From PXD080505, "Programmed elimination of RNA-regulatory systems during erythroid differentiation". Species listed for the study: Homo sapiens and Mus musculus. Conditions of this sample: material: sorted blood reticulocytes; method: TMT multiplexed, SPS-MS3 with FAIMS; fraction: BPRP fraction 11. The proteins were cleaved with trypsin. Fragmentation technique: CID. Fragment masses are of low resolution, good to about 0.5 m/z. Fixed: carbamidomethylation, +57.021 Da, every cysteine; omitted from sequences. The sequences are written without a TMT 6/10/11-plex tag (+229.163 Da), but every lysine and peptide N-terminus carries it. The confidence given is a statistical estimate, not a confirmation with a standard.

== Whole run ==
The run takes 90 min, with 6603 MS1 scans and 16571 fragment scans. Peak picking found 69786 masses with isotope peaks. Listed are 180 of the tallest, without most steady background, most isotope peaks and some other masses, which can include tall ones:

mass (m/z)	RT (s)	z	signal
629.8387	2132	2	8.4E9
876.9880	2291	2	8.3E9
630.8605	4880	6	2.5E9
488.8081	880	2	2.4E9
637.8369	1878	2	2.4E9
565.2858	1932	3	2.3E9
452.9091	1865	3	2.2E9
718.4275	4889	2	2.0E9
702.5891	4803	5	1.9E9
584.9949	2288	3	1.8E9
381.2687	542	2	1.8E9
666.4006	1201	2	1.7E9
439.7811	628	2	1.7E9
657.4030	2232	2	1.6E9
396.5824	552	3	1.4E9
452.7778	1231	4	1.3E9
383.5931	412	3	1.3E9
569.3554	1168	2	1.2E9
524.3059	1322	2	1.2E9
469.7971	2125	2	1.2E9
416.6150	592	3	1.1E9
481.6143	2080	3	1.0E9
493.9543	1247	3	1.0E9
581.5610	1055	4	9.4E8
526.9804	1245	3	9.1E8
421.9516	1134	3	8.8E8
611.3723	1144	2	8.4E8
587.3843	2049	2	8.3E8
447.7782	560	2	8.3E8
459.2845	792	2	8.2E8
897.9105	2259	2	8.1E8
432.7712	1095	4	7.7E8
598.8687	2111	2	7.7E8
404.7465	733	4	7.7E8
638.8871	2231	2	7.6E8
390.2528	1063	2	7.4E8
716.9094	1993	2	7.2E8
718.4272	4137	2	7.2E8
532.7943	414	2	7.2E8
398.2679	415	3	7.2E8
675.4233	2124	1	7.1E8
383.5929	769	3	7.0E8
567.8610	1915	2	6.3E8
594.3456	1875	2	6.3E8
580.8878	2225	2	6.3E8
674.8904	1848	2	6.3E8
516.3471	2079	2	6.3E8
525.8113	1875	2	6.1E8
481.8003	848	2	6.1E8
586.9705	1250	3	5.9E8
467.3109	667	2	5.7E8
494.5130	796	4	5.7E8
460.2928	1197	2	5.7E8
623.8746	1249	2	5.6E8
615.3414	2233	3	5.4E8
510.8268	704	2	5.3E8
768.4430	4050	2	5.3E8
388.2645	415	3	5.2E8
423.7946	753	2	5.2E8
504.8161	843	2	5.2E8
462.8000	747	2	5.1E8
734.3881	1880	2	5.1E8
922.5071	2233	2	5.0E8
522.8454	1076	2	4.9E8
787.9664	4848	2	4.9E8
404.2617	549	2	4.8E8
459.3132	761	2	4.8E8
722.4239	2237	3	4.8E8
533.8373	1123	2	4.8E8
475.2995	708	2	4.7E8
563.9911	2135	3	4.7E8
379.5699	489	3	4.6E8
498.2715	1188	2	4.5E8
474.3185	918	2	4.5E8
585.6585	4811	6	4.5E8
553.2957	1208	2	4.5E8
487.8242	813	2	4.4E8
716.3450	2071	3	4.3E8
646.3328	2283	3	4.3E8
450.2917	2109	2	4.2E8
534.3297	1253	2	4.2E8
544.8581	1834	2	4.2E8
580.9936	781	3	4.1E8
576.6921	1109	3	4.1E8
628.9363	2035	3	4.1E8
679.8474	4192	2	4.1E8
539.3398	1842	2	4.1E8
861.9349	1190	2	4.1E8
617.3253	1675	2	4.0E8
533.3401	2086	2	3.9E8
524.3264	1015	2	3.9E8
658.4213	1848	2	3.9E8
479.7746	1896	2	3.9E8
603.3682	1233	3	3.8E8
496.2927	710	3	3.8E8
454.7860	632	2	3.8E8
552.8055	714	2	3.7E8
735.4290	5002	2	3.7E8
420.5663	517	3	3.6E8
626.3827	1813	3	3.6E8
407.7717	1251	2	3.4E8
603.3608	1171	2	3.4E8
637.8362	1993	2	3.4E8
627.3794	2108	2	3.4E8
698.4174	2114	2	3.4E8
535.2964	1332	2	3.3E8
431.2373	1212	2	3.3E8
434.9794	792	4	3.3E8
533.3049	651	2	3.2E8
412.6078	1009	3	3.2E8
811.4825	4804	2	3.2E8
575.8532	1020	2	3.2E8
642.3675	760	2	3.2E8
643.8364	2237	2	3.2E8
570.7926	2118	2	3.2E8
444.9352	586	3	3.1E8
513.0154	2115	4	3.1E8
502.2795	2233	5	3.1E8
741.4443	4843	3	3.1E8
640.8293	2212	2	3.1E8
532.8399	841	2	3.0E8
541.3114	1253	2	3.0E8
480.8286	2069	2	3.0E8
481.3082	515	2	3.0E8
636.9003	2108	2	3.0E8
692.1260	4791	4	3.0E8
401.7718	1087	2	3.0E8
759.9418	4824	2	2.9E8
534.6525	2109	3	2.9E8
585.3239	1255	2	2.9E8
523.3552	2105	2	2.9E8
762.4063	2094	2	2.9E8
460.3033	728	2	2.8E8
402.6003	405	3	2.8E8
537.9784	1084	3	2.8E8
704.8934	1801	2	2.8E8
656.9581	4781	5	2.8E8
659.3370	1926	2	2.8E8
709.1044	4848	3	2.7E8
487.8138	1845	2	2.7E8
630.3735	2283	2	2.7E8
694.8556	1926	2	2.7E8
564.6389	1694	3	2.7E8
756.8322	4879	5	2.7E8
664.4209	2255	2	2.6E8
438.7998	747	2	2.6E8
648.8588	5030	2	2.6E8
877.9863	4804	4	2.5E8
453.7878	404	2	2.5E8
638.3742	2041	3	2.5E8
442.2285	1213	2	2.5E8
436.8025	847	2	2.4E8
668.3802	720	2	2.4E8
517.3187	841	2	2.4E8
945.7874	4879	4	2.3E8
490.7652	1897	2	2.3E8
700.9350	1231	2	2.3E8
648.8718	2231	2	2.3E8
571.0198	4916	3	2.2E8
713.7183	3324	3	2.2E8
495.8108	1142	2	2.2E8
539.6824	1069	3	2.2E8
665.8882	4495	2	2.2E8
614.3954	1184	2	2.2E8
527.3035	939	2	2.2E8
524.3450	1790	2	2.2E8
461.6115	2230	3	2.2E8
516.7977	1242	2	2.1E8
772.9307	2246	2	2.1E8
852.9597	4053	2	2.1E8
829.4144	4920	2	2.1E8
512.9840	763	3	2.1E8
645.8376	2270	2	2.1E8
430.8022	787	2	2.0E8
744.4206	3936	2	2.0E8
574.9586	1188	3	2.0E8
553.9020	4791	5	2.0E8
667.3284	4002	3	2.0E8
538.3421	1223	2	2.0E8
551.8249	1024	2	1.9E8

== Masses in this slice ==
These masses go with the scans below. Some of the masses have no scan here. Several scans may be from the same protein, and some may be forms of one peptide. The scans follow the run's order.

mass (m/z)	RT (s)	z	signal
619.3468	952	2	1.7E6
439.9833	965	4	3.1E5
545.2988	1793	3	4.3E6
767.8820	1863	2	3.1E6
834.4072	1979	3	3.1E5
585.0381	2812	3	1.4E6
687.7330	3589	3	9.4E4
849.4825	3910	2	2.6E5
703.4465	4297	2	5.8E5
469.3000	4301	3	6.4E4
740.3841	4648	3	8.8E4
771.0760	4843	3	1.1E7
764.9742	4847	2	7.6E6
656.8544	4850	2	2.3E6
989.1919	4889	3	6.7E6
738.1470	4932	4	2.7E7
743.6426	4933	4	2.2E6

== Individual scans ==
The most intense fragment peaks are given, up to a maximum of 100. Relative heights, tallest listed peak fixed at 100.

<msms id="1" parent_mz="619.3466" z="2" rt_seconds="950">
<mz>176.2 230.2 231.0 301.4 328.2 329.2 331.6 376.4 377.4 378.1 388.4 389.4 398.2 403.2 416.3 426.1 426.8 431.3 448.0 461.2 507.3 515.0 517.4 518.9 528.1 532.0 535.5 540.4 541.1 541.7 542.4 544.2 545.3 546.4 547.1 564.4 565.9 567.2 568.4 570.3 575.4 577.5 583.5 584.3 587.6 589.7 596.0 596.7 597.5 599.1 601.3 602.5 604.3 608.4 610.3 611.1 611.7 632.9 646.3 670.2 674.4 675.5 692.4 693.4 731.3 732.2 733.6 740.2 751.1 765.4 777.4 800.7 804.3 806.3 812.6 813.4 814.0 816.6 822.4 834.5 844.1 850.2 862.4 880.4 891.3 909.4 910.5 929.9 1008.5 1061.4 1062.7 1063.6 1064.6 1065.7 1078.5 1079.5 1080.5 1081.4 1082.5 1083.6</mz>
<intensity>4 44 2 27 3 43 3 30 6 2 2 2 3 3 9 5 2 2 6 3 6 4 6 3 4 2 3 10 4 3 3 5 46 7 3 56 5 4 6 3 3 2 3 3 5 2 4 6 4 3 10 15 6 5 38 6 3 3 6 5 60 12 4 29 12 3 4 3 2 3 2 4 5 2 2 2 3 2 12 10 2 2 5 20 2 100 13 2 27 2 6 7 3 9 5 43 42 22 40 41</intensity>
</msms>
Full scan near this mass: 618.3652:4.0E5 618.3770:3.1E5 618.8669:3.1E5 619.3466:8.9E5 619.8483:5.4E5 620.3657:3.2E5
Peak labels: 909.4: y6, 674.4: b4, 564.4: y3, 545.3: b3, 329.2: b1, 610.3: precursor-18^2+, 376.4: y1, 693.4: y4, 910.5: y6 M+1, 675.5: b4 M+1, 822.4: y5, 731.3: b5, 834.5: a6, 416.3: b2, 377.4: y1 M+1, 507.3: y2, 862.4: b6, 732.2: b5 M+1
Ranking:
  VSEEGMK (99%)
Source protein: Tyrosine-protein phosphatase non-receptor type 23 (Ptpn23, Q6PB44)

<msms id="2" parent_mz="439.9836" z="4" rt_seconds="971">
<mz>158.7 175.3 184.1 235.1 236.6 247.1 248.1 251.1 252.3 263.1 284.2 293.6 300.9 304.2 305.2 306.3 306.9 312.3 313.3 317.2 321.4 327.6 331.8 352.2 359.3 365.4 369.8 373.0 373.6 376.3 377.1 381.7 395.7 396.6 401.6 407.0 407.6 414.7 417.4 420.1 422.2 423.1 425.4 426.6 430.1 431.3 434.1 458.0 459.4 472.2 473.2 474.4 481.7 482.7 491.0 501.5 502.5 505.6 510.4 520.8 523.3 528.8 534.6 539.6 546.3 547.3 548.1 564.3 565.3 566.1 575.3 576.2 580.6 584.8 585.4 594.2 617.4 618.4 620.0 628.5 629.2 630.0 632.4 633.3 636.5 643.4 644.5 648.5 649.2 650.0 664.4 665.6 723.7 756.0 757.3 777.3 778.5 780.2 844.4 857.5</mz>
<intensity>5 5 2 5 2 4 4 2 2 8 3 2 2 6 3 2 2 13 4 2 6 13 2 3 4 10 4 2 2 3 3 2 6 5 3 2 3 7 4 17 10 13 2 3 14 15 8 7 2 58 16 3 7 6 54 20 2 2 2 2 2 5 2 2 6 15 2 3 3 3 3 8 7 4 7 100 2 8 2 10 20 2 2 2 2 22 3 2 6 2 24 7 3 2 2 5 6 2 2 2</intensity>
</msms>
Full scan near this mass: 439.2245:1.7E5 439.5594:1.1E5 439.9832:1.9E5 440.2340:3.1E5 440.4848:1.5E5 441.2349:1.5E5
Peak labels: 594.2: b9^2+, 472.2: y3, 491.0: y8^2+, 664.4: b4 or y11^2+, 643.4: b10^2+, 501.5: b3 or b7^2+, 629.2: y10^2+, 473.2: y3 M+1, 547.3: y9^2+, 312.3: y2, 327.6: y8^3+, 628.5: y5, 365.4: y9^3+, 422.2: y7^2+, 175.3: y1, 317.2: b1
Ranking:
  SLAYIHSQGVCHR (99%)
Source protein: Glycogen synthase kinase-3 alpha (Gsk3a, Q2NL51)

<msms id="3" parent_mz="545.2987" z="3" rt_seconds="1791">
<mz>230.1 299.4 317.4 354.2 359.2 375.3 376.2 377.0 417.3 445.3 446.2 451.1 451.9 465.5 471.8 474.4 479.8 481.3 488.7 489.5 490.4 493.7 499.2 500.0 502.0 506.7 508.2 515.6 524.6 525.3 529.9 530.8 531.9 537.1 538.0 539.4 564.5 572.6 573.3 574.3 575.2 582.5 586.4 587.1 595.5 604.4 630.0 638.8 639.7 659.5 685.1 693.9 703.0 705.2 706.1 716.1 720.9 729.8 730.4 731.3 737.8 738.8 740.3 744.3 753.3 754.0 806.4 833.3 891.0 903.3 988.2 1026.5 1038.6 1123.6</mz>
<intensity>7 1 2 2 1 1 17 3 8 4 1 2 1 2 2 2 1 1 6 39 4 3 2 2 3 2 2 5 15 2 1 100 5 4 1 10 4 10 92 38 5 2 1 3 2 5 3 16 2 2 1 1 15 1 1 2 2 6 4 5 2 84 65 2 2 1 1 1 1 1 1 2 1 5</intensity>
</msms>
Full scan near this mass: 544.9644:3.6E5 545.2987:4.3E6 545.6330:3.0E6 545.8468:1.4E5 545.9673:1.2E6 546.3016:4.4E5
Peak labels: none
Ranking: unassigned

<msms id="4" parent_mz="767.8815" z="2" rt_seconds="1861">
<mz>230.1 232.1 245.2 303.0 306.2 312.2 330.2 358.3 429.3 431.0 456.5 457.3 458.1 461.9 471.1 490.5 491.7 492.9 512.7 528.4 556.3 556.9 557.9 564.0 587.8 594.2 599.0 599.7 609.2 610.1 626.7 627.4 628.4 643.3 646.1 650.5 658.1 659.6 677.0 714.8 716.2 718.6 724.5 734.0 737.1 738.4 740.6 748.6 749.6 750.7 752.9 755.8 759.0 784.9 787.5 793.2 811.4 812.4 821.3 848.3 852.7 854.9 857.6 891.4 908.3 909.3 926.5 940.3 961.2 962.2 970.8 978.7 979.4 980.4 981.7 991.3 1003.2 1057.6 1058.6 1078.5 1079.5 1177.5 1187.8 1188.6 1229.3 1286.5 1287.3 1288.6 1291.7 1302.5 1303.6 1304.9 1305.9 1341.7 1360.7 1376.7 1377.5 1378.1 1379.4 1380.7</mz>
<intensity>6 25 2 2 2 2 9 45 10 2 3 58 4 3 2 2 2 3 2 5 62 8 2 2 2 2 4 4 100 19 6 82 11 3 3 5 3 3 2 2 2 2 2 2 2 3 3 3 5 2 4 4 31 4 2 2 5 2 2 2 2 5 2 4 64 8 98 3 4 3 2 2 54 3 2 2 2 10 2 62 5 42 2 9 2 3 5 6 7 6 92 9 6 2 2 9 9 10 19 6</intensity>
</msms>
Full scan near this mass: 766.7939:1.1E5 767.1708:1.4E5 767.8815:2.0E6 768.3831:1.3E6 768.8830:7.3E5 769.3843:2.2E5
Peak labels: 609.2: y5, 926.5: b7, 1303.6: b10, 627.4: b4, 908.3: y8, 1078.5: y10, 556.3: b3, 457.3: b2, 979.4: y9, 358.3: b1, 1177.5: y11, 759.0: precursor-18^2+, 232.1: y2, 610.1: y5 M+1, 628.4: b4 M+1, 1057.6: b8, 429.3: a2, 1188.6: b9, 330.2: a1, 909.3: y8 M+1, 1079.5: y10 M+1, 528.4: a3, 891.4: y8-17, 980.4: y9 M+1, 1058.6: b8 M+1, 724.5: b5
Ranking:
  QVVAPSDMMDGR (99%)
Source protein: Delta-aminolevulinic acid dehydratase (Alad, P10518)

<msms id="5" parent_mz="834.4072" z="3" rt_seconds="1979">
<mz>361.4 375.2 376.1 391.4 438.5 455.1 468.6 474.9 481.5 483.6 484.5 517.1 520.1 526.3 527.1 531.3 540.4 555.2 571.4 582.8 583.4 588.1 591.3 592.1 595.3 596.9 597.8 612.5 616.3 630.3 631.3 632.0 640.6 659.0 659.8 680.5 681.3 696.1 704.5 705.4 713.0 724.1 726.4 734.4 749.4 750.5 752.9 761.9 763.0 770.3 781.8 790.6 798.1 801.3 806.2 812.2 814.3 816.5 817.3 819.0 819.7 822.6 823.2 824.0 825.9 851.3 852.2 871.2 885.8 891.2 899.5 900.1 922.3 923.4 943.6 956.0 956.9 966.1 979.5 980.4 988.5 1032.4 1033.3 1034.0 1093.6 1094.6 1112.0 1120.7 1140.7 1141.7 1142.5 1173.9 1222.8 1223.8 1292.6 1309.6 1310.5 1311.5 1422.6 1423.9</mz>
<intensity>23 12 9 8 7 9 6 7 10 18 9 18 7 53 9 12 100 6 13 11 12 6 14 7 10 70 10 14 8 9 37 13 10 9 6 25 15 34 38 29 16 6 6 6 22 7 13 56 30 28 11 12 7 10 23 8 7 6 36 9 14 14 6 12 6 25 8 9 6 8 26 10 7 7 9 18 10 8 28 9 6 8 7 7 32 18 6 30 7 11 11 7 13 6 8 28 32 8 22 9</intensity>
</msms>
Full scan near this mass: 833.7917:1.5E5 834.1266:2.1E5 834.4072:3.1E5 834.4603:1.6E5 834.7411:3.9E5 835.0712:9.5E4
Peak labels: 540.4: b8^2+, 596.9: b9^2+, 761.9: b12^2+, 817.3: b14-17^2+ or b14-18^2+, 696.1: b11-18^2+, 1093.6: y10, 1120.7: b19^2+, 979.5: y9, 1309.6: y12, 899.5: b15^2+, 851.3: y7, 1422.6: y13, 749.4: b5, 956.0: b16^2+, 1094.6: y10 M+1, 591.3: y5, 752.9: b12-18^2+, 790.6: b13^2+, 375.2: b5^2+, 640.6: b10^2+, 980.4: y9 M+1, 852.2: y7 M+1, 1292.6: y12-17, 922.3: y8, 520.1: y4, 750.5: b5 M+1, 555.2: b3, 825.9: b14^2+
Ranking:
  TSHGHCGLLSENGAFLAEESR (99%)
Source protein: Delta-aminolevulinic acid dehydratase (Alad, P10518)

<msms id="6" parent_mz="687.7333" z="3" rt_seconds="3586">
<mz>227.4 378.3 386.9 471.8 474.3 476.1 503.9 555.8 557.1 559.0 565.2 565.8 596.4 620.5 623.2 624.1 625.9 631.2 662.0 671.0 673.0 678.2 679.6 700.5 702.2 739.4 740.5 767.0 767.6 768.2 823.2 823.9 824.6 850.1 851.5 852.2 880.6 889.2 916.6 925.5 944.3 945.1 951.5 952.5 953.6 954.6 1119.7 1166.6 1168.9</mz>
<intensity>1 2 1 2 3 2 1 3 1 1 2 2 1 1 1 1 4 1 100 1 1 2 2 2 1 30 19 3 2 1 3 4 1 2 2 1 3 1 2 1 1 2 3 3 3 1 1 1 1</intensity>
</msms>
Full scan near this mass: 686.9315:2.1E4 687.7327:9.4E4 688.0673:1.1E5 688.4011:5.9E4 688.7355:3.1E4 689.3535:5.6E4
Peak labels: 662.0: b10^2+, 739.4: y6, 823.9: b13^2+, 951.5: y8, 767.0: b12^2+, 555.8: b8^2+, 474.3: b2
Ranking:
  MLSRPQPAPDPLLLQR (99%)
Source protein: Fermitin family homolog 3 (Fermt3, Q8K1B8)

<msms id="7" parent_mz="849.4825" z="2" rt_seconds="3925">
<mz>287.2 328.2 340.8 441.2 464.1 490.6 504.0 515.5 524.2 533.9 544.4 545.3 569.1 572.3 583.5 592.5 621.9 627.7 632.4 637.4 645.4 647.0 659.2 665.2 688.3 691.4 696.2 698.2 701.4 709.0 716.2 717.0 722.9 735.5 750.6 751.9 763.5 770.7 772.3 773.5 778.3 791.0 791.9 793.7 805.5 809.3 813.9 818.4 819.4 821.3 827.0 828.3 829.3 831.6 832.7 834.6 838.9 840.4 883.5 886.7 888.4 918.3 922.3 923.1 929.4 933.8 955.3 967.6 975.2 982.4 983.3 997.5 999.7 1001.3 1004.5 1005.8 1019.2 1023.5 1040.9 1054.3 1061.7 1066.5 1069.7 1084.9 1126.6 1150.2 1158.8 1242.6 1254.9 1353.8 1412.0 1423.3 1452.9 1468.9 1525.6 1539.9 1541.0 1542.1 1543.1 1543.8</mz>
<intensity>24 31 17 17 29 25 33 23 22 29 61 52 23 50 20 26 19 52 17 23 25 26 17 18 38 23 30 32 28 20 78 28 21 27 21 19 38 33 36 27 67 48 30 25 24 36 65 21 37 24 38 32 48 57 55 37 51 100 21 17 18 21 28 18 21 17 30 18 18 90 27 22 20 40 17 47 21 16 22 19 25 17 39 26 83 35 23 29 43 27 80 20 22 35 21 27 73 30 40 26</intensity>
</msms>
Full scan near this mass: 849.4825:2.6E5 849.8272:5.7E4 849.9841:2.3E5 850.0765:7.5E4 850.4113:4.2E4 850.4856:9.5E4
Peak labels: 840.4: precursor-18^2+, 982.4: y10, 1126.6: y12, 1412.0: y15, 716.2: b6, 572.3: b4, 1069.7: y11, 772.3: y8, 698.2: b6-18, 717.0: b6 M+1, 701.4: y7, 1353.8: b13, 983.3: y10 M+1, 287.2: b1, 515.5: y5, 1452.9: b14, 997.5: b9, 441.2: b3, 1066.5: b10-18
Ranking:
  GPGMGSPLASVAVVAR (90%)

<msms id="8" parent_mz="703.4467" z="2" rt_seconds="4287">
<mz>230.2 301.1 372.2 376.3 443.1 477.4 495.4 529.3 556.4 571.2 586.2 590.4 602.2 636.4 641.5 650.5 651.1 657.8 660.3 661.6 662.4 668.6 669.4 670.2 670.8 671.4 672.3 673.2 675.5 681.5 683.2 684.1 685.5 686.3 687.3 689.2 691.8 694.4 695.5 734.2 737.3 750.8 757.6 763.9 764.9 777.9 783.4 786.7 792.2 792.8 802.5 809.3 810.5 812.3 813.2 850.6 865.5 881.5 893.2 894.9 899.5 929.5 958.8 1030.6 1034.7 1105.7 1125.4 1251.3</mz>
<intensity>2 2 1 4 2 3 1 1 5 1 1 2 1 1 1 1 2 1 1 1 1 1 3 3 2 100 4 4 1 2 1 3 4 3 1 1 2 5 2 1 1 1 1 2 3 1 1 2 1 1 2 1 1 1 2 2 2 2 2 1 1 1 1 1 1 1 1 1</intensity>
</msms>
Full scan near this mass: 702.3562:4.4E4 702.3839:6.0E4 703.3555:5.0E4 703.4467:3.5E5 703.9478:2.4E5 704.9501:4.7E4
Peak labels: 694.4: precursor-18^2+, 556.4: b4, 376.3: y1, 477.4: y2, 669.4: b5, 850.6: y5, 590.4: y3
Ranking:
  AAALLM[Oxidation]LTK (90%)
Source protein: Cyclin-D1-binding protein 1 (Ccndbp1, Q3TVC7)

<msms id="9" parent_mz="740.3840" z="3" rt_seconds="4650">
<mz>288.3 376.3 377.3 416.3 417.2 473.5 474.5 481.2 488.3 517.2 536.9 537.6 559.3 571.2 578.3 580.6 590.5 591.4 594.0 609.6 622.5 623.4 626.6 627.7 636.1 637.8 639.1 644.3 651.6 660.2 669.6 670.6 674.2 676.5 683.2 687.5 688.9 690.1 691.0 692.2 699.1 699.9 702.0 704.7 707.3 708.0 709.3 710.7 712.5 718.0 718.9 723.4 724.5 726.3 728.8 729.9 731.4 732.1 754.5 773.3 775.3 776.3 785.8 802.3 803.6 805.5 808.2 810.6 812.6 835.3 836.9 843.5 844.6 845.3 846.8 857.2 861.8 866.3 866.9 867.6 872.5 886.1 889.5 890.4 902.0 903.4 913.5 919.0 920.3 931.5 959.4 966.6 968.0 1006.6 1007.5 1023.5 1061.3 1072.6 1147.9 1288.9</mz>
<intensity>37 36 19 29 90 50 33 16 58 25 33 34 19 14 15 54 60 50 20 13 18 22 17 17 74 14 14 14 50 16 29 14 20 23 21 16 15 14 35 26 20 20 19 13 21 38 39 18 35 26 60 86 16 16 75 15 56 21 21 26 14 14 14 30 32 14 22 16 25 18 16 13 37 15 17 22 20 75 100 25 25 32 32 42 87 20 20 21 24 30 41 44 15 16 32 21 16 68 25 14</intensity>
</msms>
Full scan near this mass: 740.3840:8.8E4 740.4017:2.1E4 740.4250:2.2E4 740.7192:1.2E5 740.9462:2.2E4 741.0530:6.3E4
Peak labels: 866.9: b14^2+, 417.2: y3, 902.0: b15^2+, 636.1: b10-18^2+, 1072.6: b8, 488.3: y4, 731.4: b5, 580.6: b9^2+, 966.6: b16^2+, 959.4: b7, 709.3: b11^2+, 844.6: b6, 288.3: y2, 802.3: y7, 931.5: y8, 416.3: b2, 559.3: y5, 687.5: y6
Ranking:
  SVPAFIDISEEDQAAELR (99%)
Source protein: Eukaryotic translation initiation factor 3 subunit M (Eif3m, Q99JX4)

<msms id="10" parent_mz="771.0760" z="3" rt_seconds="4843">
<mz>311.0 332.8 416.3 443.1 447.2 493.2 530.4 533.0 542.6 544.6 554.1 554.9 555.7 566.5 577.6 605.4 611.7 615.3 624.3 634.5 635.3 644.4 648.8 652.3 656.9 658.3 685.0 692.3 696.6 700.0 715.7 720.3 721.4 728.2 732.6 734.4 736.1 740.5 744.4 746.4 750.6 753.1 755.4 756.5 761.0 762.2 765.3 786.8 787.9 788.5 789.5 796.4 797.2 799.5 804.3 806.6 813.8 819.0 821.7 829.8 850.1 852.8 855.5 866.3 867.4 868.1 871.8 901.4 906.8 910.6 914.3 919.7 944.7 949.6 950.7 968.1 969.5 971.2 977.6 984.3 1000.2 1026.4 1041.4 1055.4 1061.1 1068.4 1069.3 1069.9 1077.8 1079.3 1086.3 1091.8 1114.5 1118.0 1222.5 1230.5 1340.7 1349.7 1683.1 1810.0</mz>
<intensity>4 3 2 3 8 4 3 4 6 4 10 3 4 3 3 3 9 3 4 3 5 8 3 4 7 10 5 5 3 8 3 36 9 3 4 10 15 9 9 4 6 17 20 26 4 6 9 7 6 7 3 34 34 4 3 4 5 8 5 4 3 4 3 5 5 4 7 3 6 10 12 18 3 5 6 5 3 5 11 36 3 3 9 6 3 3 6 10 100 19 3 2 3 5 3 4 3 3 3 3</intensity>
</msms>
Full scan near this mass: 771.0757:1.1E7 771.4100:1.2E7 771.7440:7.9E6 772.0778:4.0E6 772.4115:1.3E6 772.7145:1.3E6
Peak labels: 984.3: y15^2+, 720.3: b4, 796.4: y12^2+, 753.1: y11^2+, 977.6: b7, 910.6: y14^2+, 744.4: y11-17^2+ or y11-18^2+, 721.4: b4 M+1, 765.3: precursor-18^3+, 611.7: y8^2+, 447.2: y2, 692.3: y4, 746.4: b11^2+, 605.4: b3, 1340.7: b10
Ranking:
  DFIDSLGLLHEQNMAK + a sodium ion in place of a proton (+21.982 Da) (site open) (90%)
Source protein: Eukaryotic translation initiation factor 3 subunit M (Eif3m, Q99JX4)

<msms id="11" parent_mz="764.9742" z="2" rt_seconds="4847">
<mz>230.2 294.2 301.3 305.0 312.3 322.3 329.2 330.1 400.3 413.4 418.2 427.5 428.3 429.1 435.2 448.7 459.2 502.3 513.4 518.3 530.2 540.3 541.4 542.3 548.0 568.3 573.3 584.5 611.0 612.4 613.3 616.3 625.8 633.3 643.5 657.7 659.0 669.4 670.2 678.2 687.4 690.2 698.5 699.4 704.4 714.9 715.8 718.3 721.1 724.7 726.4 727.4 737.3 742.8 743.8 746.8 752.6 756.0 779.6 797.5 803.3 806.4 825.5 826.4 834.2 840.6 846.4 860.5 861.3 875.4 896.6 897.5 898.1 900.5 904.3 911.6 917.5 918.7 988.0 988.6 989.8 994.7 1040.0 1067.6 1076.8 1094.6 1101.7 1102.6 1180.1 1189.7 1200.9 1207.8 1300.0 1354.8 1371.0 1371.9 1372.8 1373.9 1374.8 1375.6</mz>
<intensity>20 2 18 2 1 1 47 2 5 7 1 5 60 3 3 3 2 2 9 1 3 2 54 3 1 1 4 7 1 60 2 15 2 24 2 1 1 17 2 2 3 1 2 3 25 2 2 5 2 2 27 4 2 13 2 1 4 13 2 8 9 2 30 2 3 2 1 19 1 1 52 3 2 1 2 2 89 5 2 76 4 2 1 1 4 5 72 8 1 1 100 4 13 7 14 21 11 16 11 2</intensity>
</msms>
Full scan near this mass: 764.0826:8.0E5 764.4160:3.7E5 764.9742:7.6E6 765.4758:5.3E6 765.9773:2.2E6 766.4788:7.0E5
Peak labels: 1200.9: y12, 917.5: y9, 988.6: y10, 1101.7: y11, 428.3: b2, 612.4: b4, 541.4: b3, 896.6: b8, 329.2: b1, 825.5: b7, 726.4: b6, 704.4: y6, 633.3: y5, 860.5: y8, 301.3: a1, 669.4: b5, 616.3: y5-17, 756.0: precursor-18^2+, 803.3: y7, 513.4: a3, 797.5: a7, 1102.6: y11 M+1, 584.5: a4, 1354.8: b12, 400.3: a2, 1094.6: b10, 1076.8: b10-18, 1207.8: b11, 727.4: b6 M+1, 897.5: b8 M+1, 542.3: b3 M+1, 435.2: y3, 429.1: b2 M+1, 687.4: y6-17, 698.5: a6, 826.4: b7 M+1, 613.3: b4 M+1
Ranking:
  VVLAGGVAPTLFR (99%)
Source protein: Fermitin family homolog 3 (Fermt3, Q8K1B8)

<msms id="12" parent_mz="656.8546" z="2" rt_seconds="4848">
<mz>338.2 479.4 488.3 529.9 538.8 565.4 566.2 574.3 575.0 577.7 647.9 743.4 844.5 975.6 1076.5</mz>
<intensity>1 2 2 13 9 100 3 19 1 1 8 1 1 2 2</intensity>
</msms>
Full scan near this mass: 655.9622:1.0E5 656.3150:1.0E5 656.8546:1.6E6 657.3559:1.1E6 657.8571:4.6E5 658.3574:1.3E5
Peak labels: 647.9: precursor-18^2+, 975.6: b7, 1076.5: b8, 743.4: b5, 338.2: y3, 844.5: b6
Ranking:
  TAVLETMTAF (90%)
Source protein: Delta-aminolevulinic acid dehydratase (Alad, P10518)

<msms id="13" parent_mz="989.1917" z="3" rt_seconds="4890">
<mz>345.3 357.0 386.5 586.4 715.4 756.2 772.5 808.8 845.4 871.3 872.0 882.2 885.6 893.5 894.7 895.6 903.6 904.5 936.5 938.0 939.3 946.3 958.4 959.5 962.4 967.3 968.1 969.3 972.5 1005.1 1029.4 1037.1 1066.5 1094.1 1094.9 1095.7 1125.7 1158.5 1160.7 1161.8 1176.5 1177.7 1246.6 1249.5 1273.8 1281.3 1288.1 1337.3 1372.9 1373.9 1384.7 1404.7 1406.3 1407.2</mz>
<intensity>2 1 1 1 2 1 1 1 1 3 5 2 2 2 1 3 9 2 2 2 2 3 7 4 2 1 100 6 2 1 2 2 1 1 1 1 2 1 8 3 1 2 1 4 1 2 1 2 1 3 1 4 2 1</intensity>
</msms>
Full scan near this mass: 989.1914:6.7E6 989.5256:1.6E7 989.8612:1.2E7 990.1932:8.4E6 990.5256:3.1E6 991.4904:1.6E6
Peak labels: 903.6: b12^2+, 1160.7: y10, 958.4: b7, 959.5: b7 M+1, 1161.8: y10 M+1, 1037.1: b15^2+, 939.3: y14^2+
Ranking:
  DIQEGADMLM[Oxidation]VKPGLPYLDMVR (75%)
  DIQEGADM[Oxidation]LMVKPGLPYLDMVR (20%)
Too few site-determining ions to place the modification firmly.
Source protein: Delta-aminolevulinic acid dehydratase (Alad, P10518)

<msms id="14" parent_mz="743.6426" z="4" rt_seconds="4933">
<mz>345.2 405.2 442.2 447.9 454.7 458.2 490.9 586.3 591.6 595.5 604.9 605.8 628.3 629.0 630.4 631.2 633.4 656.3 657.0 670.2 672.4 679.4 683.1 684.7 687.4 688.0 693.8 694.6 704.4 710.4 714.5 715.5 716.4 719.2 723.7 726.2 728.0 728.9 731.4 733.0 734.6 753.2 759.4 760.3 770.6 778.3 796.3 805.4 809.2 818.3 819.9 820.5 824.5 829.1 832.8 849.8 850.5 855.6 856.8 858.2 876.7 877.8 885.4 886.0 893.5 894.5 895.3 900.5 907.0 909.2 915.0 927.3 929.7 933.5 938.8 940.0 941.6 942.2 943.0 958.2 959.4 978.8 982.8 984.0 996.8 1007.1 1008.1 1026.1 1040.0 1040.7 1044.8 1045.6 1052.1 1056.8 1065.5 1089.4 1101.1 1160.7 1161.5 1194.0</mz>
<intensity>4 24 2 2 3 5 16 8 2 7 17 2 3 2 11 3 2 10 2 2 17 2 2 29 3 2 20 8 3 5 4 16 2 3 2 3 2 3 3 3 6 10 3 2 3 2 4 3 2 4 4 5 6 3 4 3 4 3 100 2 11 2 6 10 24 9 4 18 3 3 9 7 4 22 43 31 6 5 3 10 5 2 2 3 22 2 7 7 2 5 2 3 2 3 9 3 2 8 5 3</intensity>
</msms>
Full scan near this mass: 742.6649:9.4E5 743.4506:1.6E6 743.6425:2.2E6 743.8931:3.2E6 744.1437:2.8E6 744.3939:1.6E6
Peak labels: none
Ranking: none found

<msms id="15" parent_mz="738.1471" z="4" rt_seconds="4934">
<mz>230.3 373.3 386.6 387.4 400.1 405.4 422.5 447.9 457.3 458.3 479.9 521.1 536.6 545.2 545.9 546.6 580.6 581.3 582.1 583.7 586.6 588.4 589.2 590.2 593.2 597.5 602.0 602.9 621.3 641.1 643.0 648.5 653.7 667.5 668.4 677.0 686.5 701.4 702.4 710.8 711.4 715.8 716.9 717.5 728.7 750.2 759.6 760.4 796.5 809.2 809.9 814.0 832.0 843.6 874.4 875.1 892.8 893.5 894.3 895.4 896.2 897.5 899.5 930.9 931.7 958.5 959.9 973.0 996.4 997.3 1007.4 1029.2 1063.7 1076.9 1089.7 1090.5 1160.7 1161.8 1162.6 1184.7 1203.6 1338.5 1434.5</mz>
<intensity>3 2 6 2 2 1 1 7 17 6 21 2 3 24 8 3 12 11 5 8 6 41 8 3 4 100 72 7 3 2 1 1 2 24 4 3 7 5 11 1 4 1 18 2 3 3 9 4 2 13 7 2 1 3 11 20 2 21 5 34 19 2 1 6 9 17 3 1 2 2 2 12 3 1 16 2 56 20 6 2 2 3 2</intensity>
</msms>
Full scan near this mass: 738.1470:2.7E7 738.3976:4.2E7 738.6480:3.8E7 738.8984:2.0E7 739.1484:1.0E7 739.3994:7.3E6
Peak labels: 602.0: b9^2+, 1160.7: y10, 895.4: b12^2+, 667.5: b10^2+, 479.9: b7^2+, 893.5: y7, 1161.8: y10 M+1, 716.9: b11^2+, 958.5: b7, 1089.7: y17^2+ or b8, 809.2: y12^2+, 1029.2: b15^2+, 874.4: y13^2+, 759.6: y11^2+, 843.6: b6, 1063.7: y9, 796.5: y6
Ranking:
  DIQEGADMLMVKPGLPYLDMVR (99%)
Source protein: Delta-aminolevulinic acid dehydratase (Alad, P10518)

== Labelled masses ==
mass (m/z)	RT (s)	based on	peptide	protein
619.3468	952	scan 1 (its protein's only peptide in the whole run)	VSEEGMK	Ptpn23 (rests on one peptide)
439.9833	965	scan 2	SLAYIHSQGVCHR	Gsk3a
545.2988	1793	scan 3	unlabelled	-
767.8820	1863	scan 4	QVVAPSDMMDGR	Alad
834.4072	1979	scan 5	TSHGHCGLLSENGAFLAEESR	Alad
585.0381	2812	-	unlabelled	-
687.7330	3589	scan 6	MLSRPQPAPDPLLLQR	Fermt3
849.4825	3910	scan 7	GPGMGSPLASVAVVAR	-
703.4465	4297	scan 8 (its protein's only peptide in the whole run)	AAALLM[Oxidation]LTK	Ccndbp1 (rests on one peptide)
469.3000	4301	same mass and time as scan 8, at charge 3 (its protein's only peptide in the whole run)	AAALLM[Oxidation]LTK	Ccndbp1 (rests on one peptide)
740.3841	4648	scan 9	SVPAFIDISEEDQAAELR	Eif3m
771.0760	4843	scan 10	DFIDSLGLLHEQNMAK with a sodium ion in place of a proton (+21.982 Da); the site is not settled	Eif3m
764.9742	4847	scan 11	VVLAGGVAPTLFR	Fermt3
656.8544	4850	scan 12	TAVLETMTAF	Alad
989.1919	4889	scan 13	DIQEGADMLM[Oxidation]VKPGLPYLDMVR (site uncertain)	Alad
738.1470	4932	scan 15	DIQEGADMLMVKPGLPYLDMVR	Alad
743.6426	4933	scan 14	unlabelled	-

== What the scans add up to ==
- Scans 4, 5, 12, 13 and 15: 4 peptides of Delta-aminolevulinic acid dehydratase (Alad, P10518). These scans cover residues 127-147, 163-174, 241-262 and 298-307 of its 330 residues.
- Scans 6 and 11: 2 peptides of Fermitin family homolog 3 (Fermt3, Q8K1B8). These scans cover residues 167-179 and 197-212 of its 665 residues.
- Scans 9 and 10: 2 peptides of Eukaryotic translation initiation factor 3 subunit M (Eif3m, Q99JX4). These scans cover residues 2-19 and 261-276 of its 374 residues.